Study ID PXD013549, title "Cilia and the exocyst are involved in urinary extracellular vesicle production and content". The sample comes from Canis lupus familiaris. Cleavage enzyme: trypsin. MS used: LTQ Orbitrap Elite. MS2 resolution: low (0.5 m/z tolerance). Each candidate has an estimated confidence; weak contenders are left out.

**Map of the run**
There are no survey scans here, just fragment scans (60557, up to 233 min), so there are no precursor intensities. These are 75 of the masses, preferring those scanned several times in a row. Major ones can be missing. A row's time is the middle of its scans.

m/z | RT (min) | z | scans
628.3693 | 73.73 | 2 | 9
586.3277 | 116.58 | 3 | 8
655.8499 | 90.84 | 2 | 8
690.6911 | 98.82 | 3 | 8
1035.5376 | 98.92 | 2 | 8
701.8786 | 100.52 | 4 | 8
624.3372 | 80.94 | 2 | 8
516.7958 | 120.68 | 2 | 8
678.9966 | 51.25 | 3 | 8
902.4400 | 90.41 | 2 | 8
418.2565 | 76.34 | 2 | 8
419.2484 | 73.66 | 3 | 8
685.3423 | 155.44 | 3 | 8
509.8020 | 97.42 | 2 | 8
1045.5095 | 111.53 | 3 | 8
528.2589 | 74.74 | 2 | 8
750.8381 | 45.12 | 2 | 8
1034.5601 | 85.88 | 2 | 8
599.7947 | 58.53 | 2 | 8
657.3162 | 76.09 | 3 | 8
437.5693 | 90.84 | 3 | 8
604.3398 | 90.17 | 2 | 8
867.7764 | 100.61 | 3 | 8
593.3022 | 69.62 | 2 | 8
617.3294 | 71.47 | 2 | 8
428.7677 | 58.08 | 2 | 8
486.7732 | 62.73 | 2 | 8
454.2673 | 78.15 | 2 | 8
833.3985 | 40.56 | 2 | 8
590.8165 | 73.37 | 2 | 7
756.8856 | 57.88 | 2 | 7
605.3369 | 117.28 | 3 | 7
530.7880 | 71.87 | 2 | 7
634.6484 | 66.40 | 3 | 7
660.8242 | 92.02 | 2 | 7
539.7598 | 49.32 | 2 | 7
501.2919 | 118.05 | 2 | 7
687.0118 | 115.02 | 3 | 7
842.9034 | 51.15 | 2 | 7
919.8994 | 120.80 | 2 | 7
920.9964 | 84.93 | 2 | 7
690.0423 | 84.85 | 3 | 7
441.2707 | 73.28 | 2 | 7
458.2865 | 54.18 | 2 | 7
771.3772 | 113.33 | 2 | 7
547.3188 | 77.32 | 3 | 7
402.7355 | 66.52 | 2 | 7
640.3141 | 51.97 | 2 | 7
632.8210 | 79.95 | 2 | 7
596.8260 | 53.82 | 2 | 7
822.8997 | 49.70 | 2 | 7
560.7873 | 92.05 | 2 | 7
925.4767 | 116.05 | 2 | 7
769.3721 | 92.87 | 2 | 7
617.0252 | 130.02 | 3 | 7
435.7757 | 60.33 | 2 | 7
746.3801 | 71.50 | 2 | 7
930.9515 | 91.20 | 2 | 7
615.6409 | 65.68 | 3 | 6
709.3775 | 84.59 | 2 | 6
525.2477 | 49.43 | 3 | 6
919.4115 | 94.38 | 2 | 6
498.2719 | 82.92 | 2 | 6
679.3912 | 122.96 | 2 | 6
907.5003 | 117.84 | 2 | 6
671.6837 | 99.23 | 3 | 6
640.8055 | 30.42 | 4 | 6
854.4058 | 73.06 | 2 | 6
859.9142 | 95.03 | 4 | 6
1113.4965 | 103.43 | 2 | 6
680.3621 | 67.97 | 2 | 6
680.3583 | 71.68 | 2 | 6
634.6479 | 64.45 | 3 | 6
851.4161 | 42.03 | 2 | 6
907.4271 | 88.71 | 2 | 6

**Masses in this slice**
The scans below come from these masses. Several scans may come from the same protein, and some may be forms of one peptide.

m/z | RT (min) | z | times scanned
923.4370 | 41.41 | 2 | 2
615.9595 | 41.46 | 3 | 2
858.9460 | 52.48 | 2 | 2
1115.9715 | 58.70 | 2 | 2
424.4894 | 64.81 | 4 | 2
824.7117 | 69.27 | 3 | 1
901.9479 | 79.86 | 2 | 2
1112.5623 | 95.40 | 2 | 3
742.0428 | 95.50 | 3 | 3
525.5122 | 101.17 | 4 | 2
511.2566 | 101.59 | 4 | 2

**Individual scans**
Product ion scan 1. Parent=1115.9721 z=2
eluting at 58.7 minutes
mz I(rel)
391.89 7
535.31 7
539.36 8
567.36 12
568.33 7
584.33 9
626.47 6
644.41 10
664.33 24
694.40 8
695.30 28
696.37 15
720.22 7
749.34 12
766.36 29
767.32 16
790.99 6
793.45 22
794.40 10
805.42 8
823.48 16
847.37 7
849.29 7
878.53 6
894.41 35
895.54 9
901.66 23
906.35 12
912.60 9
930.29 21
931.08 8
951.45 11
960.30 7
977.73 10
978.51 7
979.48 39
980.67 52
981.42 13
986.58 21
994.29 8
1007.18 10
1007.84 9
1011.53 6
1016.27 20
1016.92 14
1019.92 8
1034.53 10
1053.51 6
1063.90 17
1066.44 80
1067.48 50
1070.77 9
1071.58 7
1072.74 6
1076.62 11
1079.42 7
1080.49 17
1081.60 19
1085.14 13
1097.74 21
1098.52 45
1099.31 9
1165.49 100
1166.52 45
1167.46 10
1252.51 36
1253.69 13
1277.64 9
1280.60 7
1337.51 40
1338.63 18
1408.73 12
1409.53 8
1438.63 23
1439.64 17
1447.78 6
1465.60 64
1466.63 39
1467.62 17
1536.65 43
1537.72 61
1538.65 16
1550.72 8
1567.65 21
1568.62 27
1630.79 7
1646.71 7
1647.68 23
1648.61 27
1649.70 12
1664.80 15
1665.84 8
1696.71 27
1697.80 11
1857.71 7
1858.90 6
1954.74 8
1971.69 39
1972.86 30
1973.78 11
First choice: AEATGHQAGAGDGEWEEC[+57.0215]DIK
Match confidence: 99%
Runners-up: -
Labelled peaks:
- 535.31: y(4)
- 539.36: a(6)
- 567.36: b(6)
- 664.33: y(5)
- 695.30: b(7)
- 696.37: b(7) 13C
- 749.34: b(8)-NH3
- 766.36: b(8)
- 767.32: b(8) 13C
- 793.45: y(6)
- 794.40: y(6) 13C
- 805.42: b(9)-H2O
- 823.48: b(9)
- 894.41: b(10)
- 895.54: b(10) 13C
- 901.66: y(16)++
- 951.45: b(11)
- 979.48: y(7)
- 980.67: y(18)++
- 986.58: b(19)++
- 1066.44: b(12)
- 1067.48: b(12) 13C
- 1080.49: y(20)++
- 1165.49: y(9)
- 1166.52: y(9) 13C
- 1252.51: b(14)
- 1253.69: b(14) 13C
- 1280.60: y(10)
- 1337.51: y(11)
- 1338.63: y(11) 13C
- 1438.63: b(15)
- 1439.64: b(15) 13C
- 1465.60: y(13)
- 1466.63: y(13) 13C
- 1536.65: y(14)
- 1550.72: b(16)-NH3
- 1567.65: b(16)
- 1646.71: y(15)-H2O
- 1647.68: y(15)-NH3
- 1648.61: y(15)-NH3 13C
- 1664.80: y(15)
- 1665.84: y(15) 13C
- 1696.71: b(17)
- 1697.80: b(17) 13C
- 1954.74: b(19)-NH3
- 1971.69: b(19)
- 1972.86: b(19) 13C

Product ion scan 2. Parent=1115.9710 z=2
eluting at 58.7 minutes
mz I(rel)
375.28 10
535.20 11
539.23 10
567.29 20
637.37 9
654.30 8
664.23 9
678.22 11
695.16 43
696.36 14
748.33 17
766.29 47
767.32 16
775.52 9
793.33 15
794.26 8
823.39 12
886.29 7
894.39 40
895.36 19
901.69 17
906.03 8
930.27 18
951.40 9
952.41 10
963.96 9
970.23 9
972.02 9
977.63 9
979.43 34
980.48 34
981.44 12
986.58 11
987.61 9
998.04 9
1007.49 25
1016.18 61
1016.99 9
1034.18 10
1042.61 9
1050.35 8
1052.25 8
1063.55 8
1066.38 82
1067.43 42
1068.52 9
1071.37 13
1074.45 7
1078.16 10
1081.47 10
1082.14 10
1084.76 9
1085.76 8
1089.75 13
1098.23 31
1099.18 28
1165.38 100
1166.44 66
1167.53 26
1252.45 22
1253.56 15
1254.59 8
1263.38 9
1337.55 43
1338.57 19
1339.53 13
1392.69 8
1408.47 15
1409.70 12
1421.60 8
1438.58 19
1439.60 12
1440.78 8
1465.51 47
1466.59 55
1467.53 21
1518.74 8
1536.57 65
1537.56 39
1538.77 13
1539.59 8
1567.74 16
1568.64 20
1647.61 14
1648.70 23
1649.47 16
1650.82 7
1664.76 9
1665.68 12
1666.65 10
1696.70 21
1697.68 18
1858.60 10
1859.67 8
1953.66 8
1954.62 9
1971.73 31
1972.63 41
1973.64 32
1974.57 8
The same precursor as scan 1 and at about the same time. The peaks in common include scan 1's y(5), y(6), y(7), y(9), y(11), y(13), y(14) and y(15).
First choice: AEATGHQAGAGDGEWEEC[+57.0215]DIK
Match confidence: 99%
Runners-up: -
Labelled peaks:
- 375.28: y(3)
- 535.20: y(4)
- 539.23: a(6)
- 567.29: b(6)
- 664.23: y(5)
- 678.22: b(7)-NH3
- 695.16: b(7)
- 748.33: b(8)-H2O
- 766.29: b(8)
- 767.32: b(8) 13C
- 793.33: y(6)
- 794.26: y(6) 13C
- 823.39: b(9)
- 894.39: b(10)
- 895.36: b(10) 13C
- 951.40: b(11)
- 979.43: y(7)
- 1016.18: y(19)++
- 1066.38: b(12)
- 1067.43: b(12) 13C
- 1165.38: y(9)
- 1166.44: y(9) 13C
- 1252.45: b(14)
- 1253.56: b(14) 13C
- 1263.38: y(10)-NH3
- 1337.55: y(11)
- 1338.57: y(11) 13C
- 1408.47: y(12)
- 1421.60: b(15)-NH3
- 1438.58: b(15)
- 1439.60: b(15) 13C
- 1465.51: y(13)
- 1536.57: y(14)
- 1537.56: y(14) 13C
- 1647.61: y(15)-NH3
- 1664.76: y(15)
- 1696.70: b(17)
- 1697.68: b(17) 13C
- 1858.60: y(17)
- 1859.67: y(17) 13C
- 1953.66: b(19)-H2O
- 1971.73: b(19)
- 1972.63: b(19) 13C

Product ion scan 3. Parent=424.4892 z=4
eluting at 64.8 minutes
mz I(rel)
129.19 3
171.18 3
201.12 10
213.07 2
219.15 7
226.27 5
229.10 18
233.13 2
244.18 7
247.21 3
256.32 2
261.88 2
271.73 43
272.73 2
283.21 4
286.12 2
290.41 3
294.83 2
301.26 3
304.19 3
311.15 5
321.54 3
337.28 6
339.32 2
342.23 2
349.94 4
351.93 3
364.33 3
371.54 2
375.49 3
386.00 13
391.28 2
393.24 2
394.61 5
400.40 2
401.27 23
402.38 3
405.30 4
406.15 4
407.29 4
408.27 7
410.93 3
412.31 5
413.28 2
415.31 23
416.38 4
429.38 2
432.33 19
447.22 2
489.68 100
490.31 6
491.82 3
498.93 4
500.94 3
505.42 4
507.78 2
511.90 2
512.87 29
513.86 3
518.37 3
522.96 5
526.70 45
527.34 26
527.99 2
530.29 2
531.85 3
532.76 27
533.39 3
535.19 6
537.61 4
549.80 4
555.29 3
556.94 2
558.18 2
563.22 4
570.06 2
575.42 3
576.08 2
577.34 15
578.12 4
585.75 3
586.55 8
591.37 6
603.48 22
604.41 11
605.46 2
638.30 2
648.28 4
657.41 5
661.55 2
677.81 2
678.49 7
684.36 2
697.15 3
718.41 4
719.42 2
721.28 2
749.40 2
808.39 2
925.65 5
First choice: VEGDLKGPEIDIKGPK
Match confidence: 99%
Runners-up: -
Labelled peaks:
- 201.12: a(2) or b(4)++
- 229.10: b(2)
- 244.18: y(2)
- 271.73: y(5)++
- 286.12: b(3)
- 301.26: y(3)
- 386.00: y(7)++
- 401.27: b(4)
- 402.38: b(4) 13C
- 429.38: y(4)
- 432.33: y(12)+++
- 489.68: y(14)+++
- 527.34: y(10)++
- 532.76: y(15)+++
- 577.34: b(11)++
- 657.41: y(6)

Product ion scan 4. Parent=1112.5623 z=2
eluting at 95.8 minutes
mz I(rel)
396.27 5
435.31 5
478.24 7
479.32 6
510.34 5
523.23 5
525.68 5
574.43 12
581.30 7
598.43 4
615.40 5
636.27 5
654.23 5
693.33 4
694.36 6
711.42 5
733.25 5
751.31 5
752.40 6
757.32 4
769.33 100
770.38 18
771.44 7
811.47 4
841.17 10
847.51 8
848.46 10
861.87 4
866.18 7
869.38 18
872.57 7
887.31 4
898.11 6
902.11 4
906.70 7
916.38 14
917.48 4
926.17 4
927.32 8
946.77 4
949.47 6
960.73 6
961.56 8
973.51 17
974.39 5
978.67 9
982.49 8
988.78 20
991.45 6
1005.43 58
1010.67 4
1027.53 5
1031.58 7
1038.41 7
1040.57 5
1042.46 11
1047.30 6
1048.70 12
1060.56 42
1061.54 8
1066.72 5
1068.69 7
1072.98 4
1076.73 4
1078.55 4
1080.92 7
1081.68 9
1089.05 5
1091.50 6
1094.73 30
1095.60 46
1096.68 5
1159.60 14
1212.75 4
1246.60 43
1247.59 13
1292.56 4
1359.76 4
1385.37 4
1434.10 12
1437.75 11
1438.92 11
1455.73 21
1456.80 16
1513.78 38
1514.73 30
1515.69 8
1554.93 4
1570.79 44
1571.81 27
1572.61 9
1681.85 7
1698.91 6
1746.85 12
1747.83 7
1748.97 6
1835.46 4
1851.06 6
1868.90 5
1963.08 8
First choice: GGQIGLQGPGLSVSGFPGHSESR
Match confidence: 99%
Runners-up: -
Labelled peaks:
- 396.27: b(5)-NH3
- 478.24: y(4)
- 615.40: y(5)
- 693.33: b(8)-H2O
- 694.36: b(8)-NH3
- 711.42: b(8)
- 751.31: y(7)-H2O
- 752.40: y(7)-NH3
- 769.33: y(7)
- 770.38: y(7) 13C
- 841.17: y(17)-H2O++
- 847.51: b(10)-H2O
- 848.46: b(10)-NH3
- 916.38: y(8)
- 917.48: y(8) 13C
- 961.56: b(11)-NH3
- 973.51: y(9)
- 974.39: y(9) 13C
- 978.67: b(11)
- 1042.46: y(10)-H2O
- 1048.70: b(12)-NH3
- 1060.56: y(10)
- 1061.54: y(10) 13C
- 1159.60: y(11)
- 1246.60: y(12)
- 1247.59: y(12) 13C
- 1359.76: y(13)
- 1437.75: b(16)-H2O
- 1438.92: b(16)-H2O 13C
- 1455.73: b(16)
- 1456.80: b(16) 13C
- 1513.78: y(15)
- 1514.73: y(15) 13C
- 1570.79: y(16)
- 1571.81: y(16) 13C
- 1681.85: y(17)-NH3
- 1698.91: y(17)
- 1746.85: b(19)
- 1747.83: b(19) 13C
- 1868.90: y(19)
- 1963.08: b(21)

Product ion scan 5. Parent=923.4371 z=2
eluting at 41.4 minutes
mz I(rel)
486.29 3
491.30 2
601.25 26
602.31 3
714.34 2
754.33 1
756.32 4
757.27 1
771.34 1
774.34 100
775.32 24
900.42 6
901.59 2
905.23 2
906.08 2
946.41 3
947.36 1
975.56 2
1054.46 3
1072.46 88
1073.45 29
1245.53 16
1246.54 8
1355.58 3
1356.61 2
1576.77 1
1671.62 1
First choice: LRSEDGIEGDPGETQSR
Match confidence: 99%
Runners-up: -
Labelled peaks:
- 486.29: b(4)
- 491.30: y(4)
- 601.25: b(5)
- 754.33: b(7)-NH3
- 756.32: y(7)-H2O
- 771.34: b(7)
- 774.34: y(7)
- 775.32: y(7) 13C
- 900.42: b(8)
- 901.59: b(8) 13C
- 946.41: y(9)
- 947.36: y(9) 13C
- 1054.46: b(10)-H2O
- 1072.46: b(10)
- 1073.45: b(10) 13C
- 1245.53: y(12)
- 1246.54: y(12) 13C
- 1355.58: b(13)
- 1356.61: b(13) 13C
- 1671.62: b(16)

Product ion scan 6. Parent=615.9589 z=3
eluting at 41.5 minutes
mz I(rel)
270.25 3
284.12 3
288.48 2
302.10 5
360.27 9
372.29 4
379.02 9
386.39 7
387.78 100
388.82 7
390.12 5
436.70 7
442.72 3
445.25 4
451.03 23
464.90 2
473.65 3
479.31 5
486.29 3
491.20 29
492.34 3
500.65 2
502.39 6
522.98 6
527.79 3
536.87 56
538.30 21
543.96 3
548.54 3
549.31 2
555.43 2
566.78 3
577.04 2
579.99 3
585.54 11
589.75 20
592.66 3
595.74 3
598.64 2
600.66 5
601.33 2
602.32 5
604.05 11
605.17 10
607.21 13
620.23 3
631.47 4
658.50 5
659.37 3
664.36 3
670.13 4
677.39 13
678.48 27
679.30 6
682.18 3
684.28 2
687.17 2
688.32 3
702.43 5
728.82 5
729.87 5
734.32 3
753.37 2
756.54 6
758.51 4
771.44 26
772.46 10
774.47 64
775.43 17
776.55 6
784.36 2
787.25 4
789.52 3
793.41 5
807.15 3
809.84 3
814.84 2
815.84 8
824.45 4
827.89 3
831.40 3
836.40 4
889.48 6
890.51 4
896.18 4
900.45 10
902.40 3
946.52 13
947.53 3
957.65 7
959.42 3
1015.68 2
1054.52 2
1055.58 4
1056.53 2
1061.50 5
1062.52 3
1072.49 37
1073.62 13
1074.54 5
The same neutral mass as scan 5, at another charge and at about the same time. Shared peaks include that scan's b(4), b(5), b(7), b(8), b(10), y(4), y(7) and y(9).
First choice: LRSEDGIEGDPGETQSR
Match confidence: 99%
Runners-up: -
Labelled peaks:
- 270.25: b(2)
- 372.29: y(3)-H2O
- 387.78: y(7)++
- 451.03: b(8)++
- 486.29: b(4)
- 491.20: y(4)
- 492.34: y(4) 13C
- 536.87: b(10)++
- 538.30: y(10)++
- 585.54: b(11)++
- 601.33: b(5)
- 602.32: y(5)-H2O
- 677.39: y(6)
- 678.48: b(13)++
- 771.44: b(7)
- 772.46: b(7) 13C
- 774.47: y(7)
- 775.43: y(7) 13C
- 889.48: y(8)
- 890.51: y(8) 13C
- 900.45: b(8)
- 946.52: y(9)
- 947.53: y(9) 13C
- 1072.49: b(10)
- 1073.62: b(10) 13C

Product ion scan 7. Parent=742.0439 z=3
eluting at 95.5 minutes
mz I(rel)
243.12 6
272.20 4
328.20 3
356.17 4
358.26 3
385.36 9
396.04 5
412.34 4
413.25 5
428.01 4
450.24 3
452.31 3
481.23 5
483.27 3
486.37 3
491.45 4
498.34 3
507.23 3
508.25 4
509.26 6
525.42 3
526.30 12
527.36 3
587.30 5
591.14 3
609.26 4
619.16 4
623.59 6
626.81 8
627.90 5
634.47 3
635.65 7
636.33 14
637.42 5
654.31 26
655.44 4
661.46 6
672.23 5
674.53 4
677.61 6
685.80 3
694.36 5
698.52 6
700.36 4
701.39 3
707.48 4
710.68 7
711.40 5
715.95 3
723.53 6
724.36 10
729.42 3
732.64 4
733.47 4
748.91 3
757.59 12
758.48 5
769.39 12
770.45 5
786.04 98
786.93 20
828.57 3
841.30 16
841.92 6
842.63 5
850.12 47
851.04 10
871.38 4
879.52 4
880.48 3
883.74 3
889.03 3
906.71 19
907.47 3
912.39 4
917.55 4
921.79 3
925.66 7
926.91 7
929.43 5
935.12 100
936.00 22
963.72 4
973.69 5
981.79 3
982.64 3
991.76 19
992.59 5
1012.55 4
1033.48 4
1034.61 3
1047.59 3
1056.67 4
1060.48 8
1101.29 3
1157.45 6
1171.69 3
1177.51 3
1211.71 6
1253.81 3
The same neutral mass as scan 4, at another charge and at about the same time. Recurring here: scan 4's b(8), y(7) and y(10).
First choice: GGQIGLQGPGLSVSGFPGHSESR
Match confidence: 99%
Runners-up: -
Labelled peaks:
- 243.12: b(3)
- 356.17: b(4)
- 385.36: y(7)++ or a(5)
- 413.25: b(5)
- 526.30: b(6)
- 527.36: b(6) 13C
- 636.33: b(7)-H2O
- 654.31: b(7)
- 655.44: b(7) 13C
- 672.23: y(6)
- 711.40: b(8)
- 757.59: y(15)++
- 769.39: y(7)
- 770.45: y(7) 13C
- 786.04: y(16)++
- 841.30: y(17)-H2O++ or y(17)-NH3++
- 850.12: y(17)++
- 906.71: y(18)++
- 935.12: y(19)++
- 991.76: y(20)++
- 1060.48: y(10)

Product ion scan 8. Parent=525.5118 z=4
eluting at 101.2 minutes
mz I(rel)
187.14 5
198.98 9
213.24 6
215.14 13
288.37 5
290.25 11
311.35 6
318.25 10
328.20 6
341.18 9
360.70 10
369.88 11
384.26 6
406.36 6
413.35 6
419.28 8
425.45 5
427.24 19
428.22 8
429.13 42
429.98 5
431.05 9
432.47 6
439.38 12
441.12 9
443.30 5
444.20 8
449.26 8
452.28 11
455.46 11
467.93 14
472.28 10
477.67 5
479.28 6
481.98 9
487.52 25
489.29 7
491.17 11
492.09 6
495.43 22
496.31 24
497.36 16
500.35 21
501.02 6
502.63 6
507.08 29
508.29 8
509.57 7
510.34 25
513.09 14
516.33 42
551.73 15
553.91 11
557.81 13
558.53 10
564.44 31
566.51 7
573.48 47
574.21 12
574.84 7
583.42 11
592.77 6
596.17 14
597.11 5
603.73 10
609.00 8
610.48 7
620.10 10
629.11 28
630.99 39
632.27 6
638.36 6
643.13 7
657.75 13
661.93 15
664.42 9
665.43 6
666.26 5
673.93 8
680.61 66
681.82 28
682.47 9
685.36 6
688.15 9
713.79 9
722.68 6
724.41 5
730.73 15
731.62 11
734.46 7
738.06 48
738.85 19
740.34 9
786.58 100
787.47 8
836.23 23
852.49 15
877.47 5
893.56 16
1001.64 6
First choice: VDVDVPDVDVH[+57.0215]GPDWHLK
Match confidence: 30%
Runners-up: VDVDVPDVDVHGPD[+57.0215]WHLK (prob. 25%); VDVDVPDVDVHGPDWH[+57.0215]LK (prob. 10%); VDVDVPDVD[+57.0215]VHGPDWHLK (prob. 5%)
The site of the modification is ambiguous.
Labelled peaks, assuming the first:
- 187.14: a(2)
- 215.14: b(2)
- 429.13: b(4)
- 429.98: b(4) 13C
- 510.34: b(5)-H2O
- 564.44: y(9)-H2O++
- 573.48: y(9)++
- 583.42: y(4)
- 630.99: y(10)++
- 680.61: y(11)++
- 738.06: y(12)++
- 740.34: b(7)
- 786.58: y(13)++
- 836.23: y(14)++
- 852.49: y(7)
- 893.56: y(15)++

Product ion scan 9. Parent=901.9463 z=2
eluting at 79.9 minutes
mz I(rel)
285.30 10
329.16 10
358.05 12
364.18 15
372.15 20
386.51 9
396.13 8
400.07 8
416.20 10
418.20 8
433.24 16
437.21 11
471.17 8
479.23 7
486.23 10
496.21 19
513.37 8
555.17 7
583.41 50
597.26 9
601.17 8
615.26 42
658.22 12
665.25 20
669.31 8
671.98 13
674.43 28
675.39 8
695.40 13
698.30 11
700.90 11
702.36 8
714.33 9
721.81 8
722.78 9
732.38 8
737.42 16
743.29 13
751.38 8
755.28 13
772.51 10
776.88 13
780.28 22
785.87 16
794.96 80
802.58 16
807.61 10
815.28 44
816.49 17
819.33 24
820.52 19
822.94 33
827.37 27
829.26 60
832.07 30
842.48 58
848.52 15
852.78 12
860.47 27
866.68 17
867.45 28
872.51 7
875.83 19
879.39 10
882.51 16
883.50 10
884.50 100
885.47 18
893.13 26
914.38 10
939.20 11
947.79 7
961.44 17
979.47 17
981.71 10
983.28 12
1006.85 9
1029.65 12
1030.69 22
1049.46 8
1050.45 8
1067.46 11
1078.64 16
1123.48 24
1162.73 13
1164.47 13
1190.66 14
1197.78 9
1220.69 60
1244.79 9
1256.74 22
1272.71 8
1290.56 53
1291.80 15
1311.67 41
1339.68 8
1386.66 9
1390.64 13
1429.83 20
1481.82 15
First choice: VDINAPDVHGSDWHLK
Match confidence: 99%
Runners-up: -
Labelled peaks:
- 496.21: b(5)-NH3
- 513.37: b(5)
- 583.41: y(4)
- 698.30: y(5)
- 794.96: y(14)++
- 829.26: b(15)++
- 842.48: y(7)
- 893.13: precursor-H2O++
- 961.44: b(9)
- 979.47: y(8)
- 1078.64: y(9)
- 1220.69: b(12)
- 1272.71: y(11)-H2O
- 1290.56: y(11)

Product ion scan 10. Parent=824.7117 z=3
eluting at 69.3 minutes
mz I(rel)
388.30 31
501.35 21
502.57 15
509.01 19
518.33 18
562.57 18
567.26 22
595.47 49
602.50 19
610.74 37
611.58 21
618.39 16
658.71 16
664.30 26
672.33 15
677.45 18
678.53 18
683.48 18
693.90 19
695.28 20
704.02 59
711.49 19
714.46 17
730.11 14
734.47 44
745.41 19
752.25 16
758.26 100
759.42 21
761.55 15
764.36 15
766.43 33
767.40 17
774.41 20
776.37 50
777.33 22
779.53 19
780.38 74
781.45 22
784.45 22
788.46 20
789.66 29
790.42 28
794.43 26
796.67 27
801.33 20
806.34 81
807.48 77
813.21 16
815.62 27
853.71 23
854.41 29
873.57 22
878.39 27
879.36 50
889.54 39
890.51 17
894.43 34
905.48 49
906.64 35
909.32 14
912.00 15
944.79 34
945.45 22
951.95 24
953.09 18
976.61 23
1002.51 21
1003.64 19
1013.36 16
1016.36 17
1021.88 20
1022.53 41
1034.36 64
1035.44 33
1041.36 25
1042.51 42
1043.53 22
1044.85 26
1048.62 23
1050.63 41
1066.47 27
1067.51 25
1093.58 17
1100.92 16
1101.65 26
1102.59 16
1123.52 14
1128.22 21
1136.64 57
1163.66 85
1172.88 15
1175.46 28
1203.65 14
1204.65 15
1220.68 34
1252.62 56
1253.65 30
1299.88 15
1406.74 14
Against scan 1, the neutral mass is about 241.18 Da heavier. The peaks in common include that scan's b(6), b(7), b(8), b(10), b(12) and b(14). Moved by the same mass: scan 1's y(4) to 776.37 (y(6) here), y(5) to 905.48 (y(7) here), y(6) to 1034.36 (y(8) here), y(7) to 1220.68 (y(9) here), y(9) to 1406.74 (y(11) here).
First choice: AEATGHQAGAGDGEWEEC[+57.0215]DIKLK
Match confidence: 99%
Runners-up: -
Labelled peaks:
- 388.30: y(3)
- 501.35: y(4)
- 562.57: b(13)++
- 567.26: b(6)
- 695.28: b(7)
- 704.02: y(11)++
- 734.47: y(20)+++
- 758.26: y(21)+++
- 761.55: y(12)++
- 766.43: b(8)
- 767.40: b(8) 13C
- 776.37: y(6)
- 777.33: y(6) 13C
- 784.45: b(16)++
- 889.54: y(16)++
- 894.43: b(10)
- 905.48: y(7)
- 906.64: y(7) 13C
- 1034.36: y(8)
- 1035.44: y(8) 13C
- 1050.63: y(19)++
- 1066.47: b(12)
- 1123.52: b(13)
- 1136.64: y(21)++
- 1163.66: b(22)++
- 1220.68: y(9)
- 1252.62: b(14)
- 1253.65: b(14) 13C
- 1406.74: y(11)

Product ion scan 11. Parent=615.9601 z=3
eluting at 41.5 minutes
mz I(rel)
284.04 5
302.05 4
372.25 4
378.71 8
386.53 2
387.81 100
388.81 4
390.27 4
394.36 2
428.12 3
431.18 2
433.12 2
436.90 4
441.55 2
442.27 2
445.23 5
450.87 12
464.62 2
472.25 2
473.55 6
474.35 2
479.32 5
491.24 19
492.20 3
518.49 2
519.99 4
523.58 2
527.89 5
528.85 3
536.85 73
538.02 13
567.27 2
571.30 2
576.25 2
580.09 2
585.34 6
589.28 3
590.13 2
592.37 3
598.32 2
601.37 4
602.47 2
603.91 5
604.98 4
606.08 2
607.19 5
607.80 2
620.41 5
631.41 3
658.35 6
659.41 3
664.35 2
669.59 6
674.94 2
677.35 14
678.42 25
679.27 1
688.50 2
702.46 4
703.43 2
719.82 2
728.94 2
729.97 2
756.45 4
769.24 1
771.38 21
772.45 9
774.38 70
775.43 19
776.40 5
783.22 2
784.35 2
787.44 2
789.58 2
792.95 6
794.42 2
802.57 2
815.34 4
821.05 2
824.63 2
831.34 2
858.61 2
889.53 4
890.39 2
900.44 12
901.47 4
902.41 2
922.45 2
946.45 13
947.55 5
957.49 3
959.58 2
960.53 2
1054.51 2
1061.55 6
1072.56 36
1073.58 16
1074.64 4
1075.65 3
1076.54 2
Same neutral mass as scan 5, in a different charge state and at about the same time. Shared peaks include that scan's b(5), b(7), b(8), b(10), y(4), y(7) and y(9).
First choice: LRSEDGIEGDPGETQSR
Match confidence: 99%
Runners-up: -
Labelled peaks:
- 372.25: y(3)-H2O
- 387.81: y(7)++
- 390.27: y(3)
- 445.23: y(8)++
- 450.87: b(8)++
- 491.24: y(4)
- 492.20: y(4) 13C
- 536.85: b(10)++
- 601.37: b(5)
- 602.47: b(5) 13C
- 620.41: y(5)
- 658.35: b(6)
- 677.35: y(6)
- 678.42: b(13)++
- 771.38: b(7)
- 772.45: b(7) 13C
- 774.38: y(7)
- 775.43: y(7) 13C
- 900.44: b(8)
- 901.47: b(8) 13C
- 946.45: y(9)
- 947.55: y(9) 13C
- 957.49: b(9)
- 1072.56: b(10)
- 1073.58: b(10) 13C

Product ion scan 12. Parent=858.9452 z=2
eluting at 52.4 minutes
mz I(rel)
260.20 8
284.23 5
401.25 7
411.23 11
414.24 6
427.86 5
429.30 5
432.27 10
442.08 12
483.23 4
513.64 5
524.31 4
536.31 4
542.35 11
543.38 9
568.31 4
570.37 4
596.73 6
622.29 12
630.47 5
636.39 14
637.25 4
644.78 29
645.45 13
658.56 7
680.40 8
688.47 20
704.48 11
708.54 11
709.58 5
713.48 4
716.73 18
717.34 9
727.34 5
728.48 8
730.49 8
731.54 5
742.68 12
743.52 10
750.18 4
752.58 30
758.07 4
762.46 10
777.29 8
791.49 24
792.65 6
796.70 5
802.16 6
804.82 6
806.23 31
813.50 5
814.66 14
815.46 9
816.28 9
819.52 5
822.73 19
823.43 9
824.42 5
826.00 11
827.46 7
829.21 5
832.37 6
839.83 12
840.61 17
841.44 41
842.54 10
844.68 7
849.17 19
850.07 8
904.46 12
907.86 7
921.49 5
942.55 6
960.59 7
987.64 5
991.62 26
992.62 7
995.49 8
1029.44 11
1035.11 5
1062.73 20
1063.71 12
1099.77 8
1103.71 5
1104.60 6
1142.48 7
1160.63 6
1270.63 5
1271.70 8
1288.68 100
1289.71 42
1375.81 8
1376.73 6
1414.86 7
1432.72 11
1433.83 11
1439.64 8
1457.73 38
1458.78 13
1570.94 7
First choice: GGVAGSPEASISGSKGDLK
Match confidence: 99%
Runners-up: -
Labelled peaks:
- 260.20: y(2)
- 401.25: a(6)
- 411.23: b(6)-H2O
- 414.24: y(4)-H2O
- 429.30: b(6)
- 432.27: y(4)
- 542.35: y(5)-H2O
- 630.47: y(6)-NH3
- 688.47: y(14)++
- 704.48: y(7)
- 752.58: y(16)++
- 791.49: y(8)
- 792.65: y(8) 13C
- 802.16: y(17)++
- 813.50: b(10)
- 904.46: y(9)
- 991.62: y(10)
- 992.62: y(10) 13C
- 995.49: b(12)-H2O
- 1062.73: y(11)
- 1063.71: y(11) 13C
- 1270.63: y(13)-H2O
- 1271.70: y(13)-NH3
- 1288.68: y(13)
- 1289.71: y(13) 13C
- 1375.81: y(14)
- 1376.73: y(14) 13C
- 1414.86: y(15)-H2O
- 1432.72: y(15)
- 1433.83: y(15) 13C
- 1439.64: b(17)-H2O
- 1457.73: b(17)
- 1458.78: b(17) 13C
- 1570.94: b(18)

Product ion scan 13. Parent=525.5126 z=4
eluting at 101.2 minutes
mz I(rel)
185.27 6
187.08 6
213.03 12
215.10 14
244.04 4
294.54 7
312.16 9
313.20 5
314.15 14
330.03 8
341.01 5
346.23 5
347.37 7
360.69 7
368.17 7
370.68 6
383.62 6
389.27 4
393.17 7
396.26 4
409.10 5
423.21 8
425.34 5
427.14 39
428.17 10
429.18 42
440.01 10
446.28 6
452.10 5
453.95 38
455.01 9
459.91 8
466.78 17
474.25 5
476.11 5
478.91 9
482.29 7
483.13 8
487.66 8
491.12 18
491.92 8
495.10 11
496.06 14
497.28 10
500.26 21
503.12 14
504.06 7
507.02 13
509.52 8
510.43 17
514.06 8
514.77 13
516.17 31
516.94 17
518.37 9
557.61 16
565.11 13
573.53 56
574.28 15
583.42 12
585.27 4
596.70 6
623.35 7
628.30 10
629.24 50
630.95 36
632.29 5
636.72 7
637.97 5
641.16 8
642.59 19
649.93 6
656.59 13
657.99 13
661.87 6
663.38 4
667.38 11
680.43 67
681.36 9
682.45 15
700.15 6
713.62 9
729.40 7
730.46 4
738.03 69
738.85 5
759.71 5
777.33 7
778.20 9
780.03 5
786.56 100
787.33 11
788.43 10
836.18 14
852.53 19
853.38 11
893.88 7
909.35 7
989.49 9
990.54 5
First choice: no confident match

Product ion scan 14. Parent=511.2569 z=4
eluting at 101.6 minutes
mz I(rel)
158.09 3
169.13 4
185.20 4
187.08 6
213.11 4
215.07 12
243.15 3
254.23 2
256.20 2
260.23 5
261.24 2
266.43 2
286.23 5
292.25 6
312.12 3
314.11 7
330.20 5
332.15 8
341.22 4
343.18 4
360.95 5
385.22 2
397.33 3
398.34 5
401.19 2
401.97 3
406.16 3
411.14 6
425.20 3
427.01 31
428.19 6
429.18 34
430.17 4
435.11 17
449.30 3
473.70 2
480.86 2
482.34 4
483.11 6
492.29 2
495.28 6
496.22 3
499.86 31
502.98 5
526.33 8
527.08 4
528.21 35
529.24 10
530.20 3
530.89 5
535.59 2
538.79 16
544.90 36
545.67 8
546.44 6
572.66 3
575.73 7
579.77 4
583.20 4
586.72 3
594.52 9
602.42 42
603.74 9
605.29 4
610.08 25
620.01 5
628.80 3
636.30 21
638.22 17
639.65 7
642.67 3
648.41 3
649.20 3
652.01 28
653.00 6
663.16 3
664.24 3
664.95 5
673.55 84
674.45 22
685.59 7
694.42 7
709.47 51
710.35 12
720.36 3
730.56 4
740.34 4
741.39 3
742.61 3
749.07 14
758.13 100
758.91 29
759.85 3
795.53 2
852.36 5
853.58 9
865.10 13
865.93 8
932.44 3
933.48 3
First choice: VDVDVPDVDVHGPDWHLK
Match confidence: 99%
Runners-up: -
Labelled peaks:
- 215.07: b(2)
- 260.23: y(2)
- 314.11: b(3)
- 397.33: y(3)
- 427.01: y(7)++
- 429.18: b(4)
- 430.17: b(4) 13C
- 435.11: y(11)+++
- 528.21: b(5)
- 529.24: b(5) 13C
- 538.79: y(14)+++
- 544.90: y(9)++
- 602.42: y(10)++
- 610.08: y(16)+++
- 652.01: y(11)++
- 709.47: y(12)++
- 740.34: b(7)
- 749.07: y(13)-H2O++
- 758.13: y(13)++
- 795.53: y(6)
- 852.36: y(7)
- 865.10: y(15)++

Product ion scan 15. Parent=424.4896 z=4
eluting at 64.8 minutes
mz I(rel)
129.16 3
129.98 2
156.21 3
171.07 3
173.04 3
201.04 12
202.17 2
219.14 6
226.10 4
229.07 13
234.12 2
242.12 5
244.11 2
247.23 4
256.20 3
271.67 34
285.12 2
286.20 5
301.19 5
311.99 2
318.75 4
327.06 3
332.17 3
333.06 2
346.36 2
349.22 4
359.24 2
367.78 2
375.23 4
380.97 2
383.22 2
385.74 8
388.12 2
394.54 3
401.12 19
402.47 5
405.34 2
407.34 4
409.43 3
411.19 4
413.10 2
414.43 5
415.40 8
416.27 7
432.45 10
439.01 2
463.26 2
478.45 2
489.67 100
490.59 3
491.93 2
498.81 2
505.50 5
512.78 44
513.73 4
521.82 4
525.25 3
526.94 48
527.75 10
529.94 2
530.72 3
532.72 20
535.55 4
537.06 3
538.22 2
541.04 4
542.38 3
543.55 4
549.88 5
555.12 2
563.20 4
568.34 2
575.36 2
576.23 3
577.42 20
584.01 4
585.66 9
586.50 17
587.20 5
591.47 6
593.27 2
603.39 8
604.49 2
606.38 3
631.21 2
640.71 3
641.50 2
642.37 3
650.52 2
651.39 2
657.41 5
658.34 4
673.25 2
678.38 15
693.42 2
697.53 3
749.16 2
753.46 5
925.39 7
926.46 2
Same precursor as scan 3 and at about the same time. The peaks in common include that scan's b(11)++, y(2), y(3), y(5)++, y(6), y(12)+++, y(14)+++ and y(15)+++.
First choice: VEGDLKGPEIDIKGPK
Match confidence: 99%
Runners-up: -
Labelled peaks:
- 201.04: a(2)
- 229.07: b(2)
- 244.11: y(2)
- 271.67: y(5)++
- 286.20: b(3)
- 301.19: y(3)
- 401.12: b(4)
- 432.45: y(12)+++
- 489.67: y(14)+++
- 526.94: y(10)++ or y(15)-H2O+++
- 532.72: y(15)+++
- 542.38: y(5)
- 577.42: b(11)++
- 642.37: b(6)
- 657.41: y(6)
- 925.39: b(9)
- 926.46: b(9) 13C

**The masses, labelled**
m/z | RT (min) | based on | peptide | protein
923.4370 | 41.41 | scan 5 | LRSEDGIEGDPGETQSR | AHNAK
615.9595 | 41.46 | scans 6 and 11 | LRSEDGIEGDPGETQSR | AHNAK
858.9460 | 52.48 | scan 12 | GGVAGSPEASISGSKGDLK | AHNAK
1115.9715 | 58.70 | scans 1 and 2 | AEATGHQAGAGDGEWEEC[+57.0215]DIK | AHNAK
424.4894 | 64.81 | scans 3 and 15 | VEGDLKGPEIDIKGPK | AHNAK
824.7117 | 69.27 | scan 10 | AEATGHQAGAGDGEWEEC[+57.0215]DIKLK | AHNAK
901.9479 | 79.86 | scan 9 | VDINAPDVHGSDWHLK | AHNAK
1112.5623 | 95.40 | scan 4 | GGQIGLQGPGLSVSGFPGHSESR | AHNAK
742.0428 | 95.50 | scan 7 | GGQIGLQGPGLSVSGFPGHSESR | AHNAK
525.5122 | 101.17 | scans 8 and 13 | VDVDVPDVDVH[+57.0215]GPDWHLK (only a guess) | AHNAK, if the peptide is right
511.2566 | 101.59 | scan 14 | VDVDVPDVDVHGPDWHLK | AHNAK

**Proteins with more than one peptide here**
- Scans 1, 2, 3, 4, 5, 6, 7, 9, 10, 11, 12, 14 and 15: 8 peptides of AHNAK nucleoprotein (AHNAK, A0A8C0MJ24). These scans cover residues 134-150, 1228-1245, 2744-2759, 3690-3705, 5879-5901, 5936-5958 and 5976-5994 of its 6134 residues. Scan 8 may belong here too.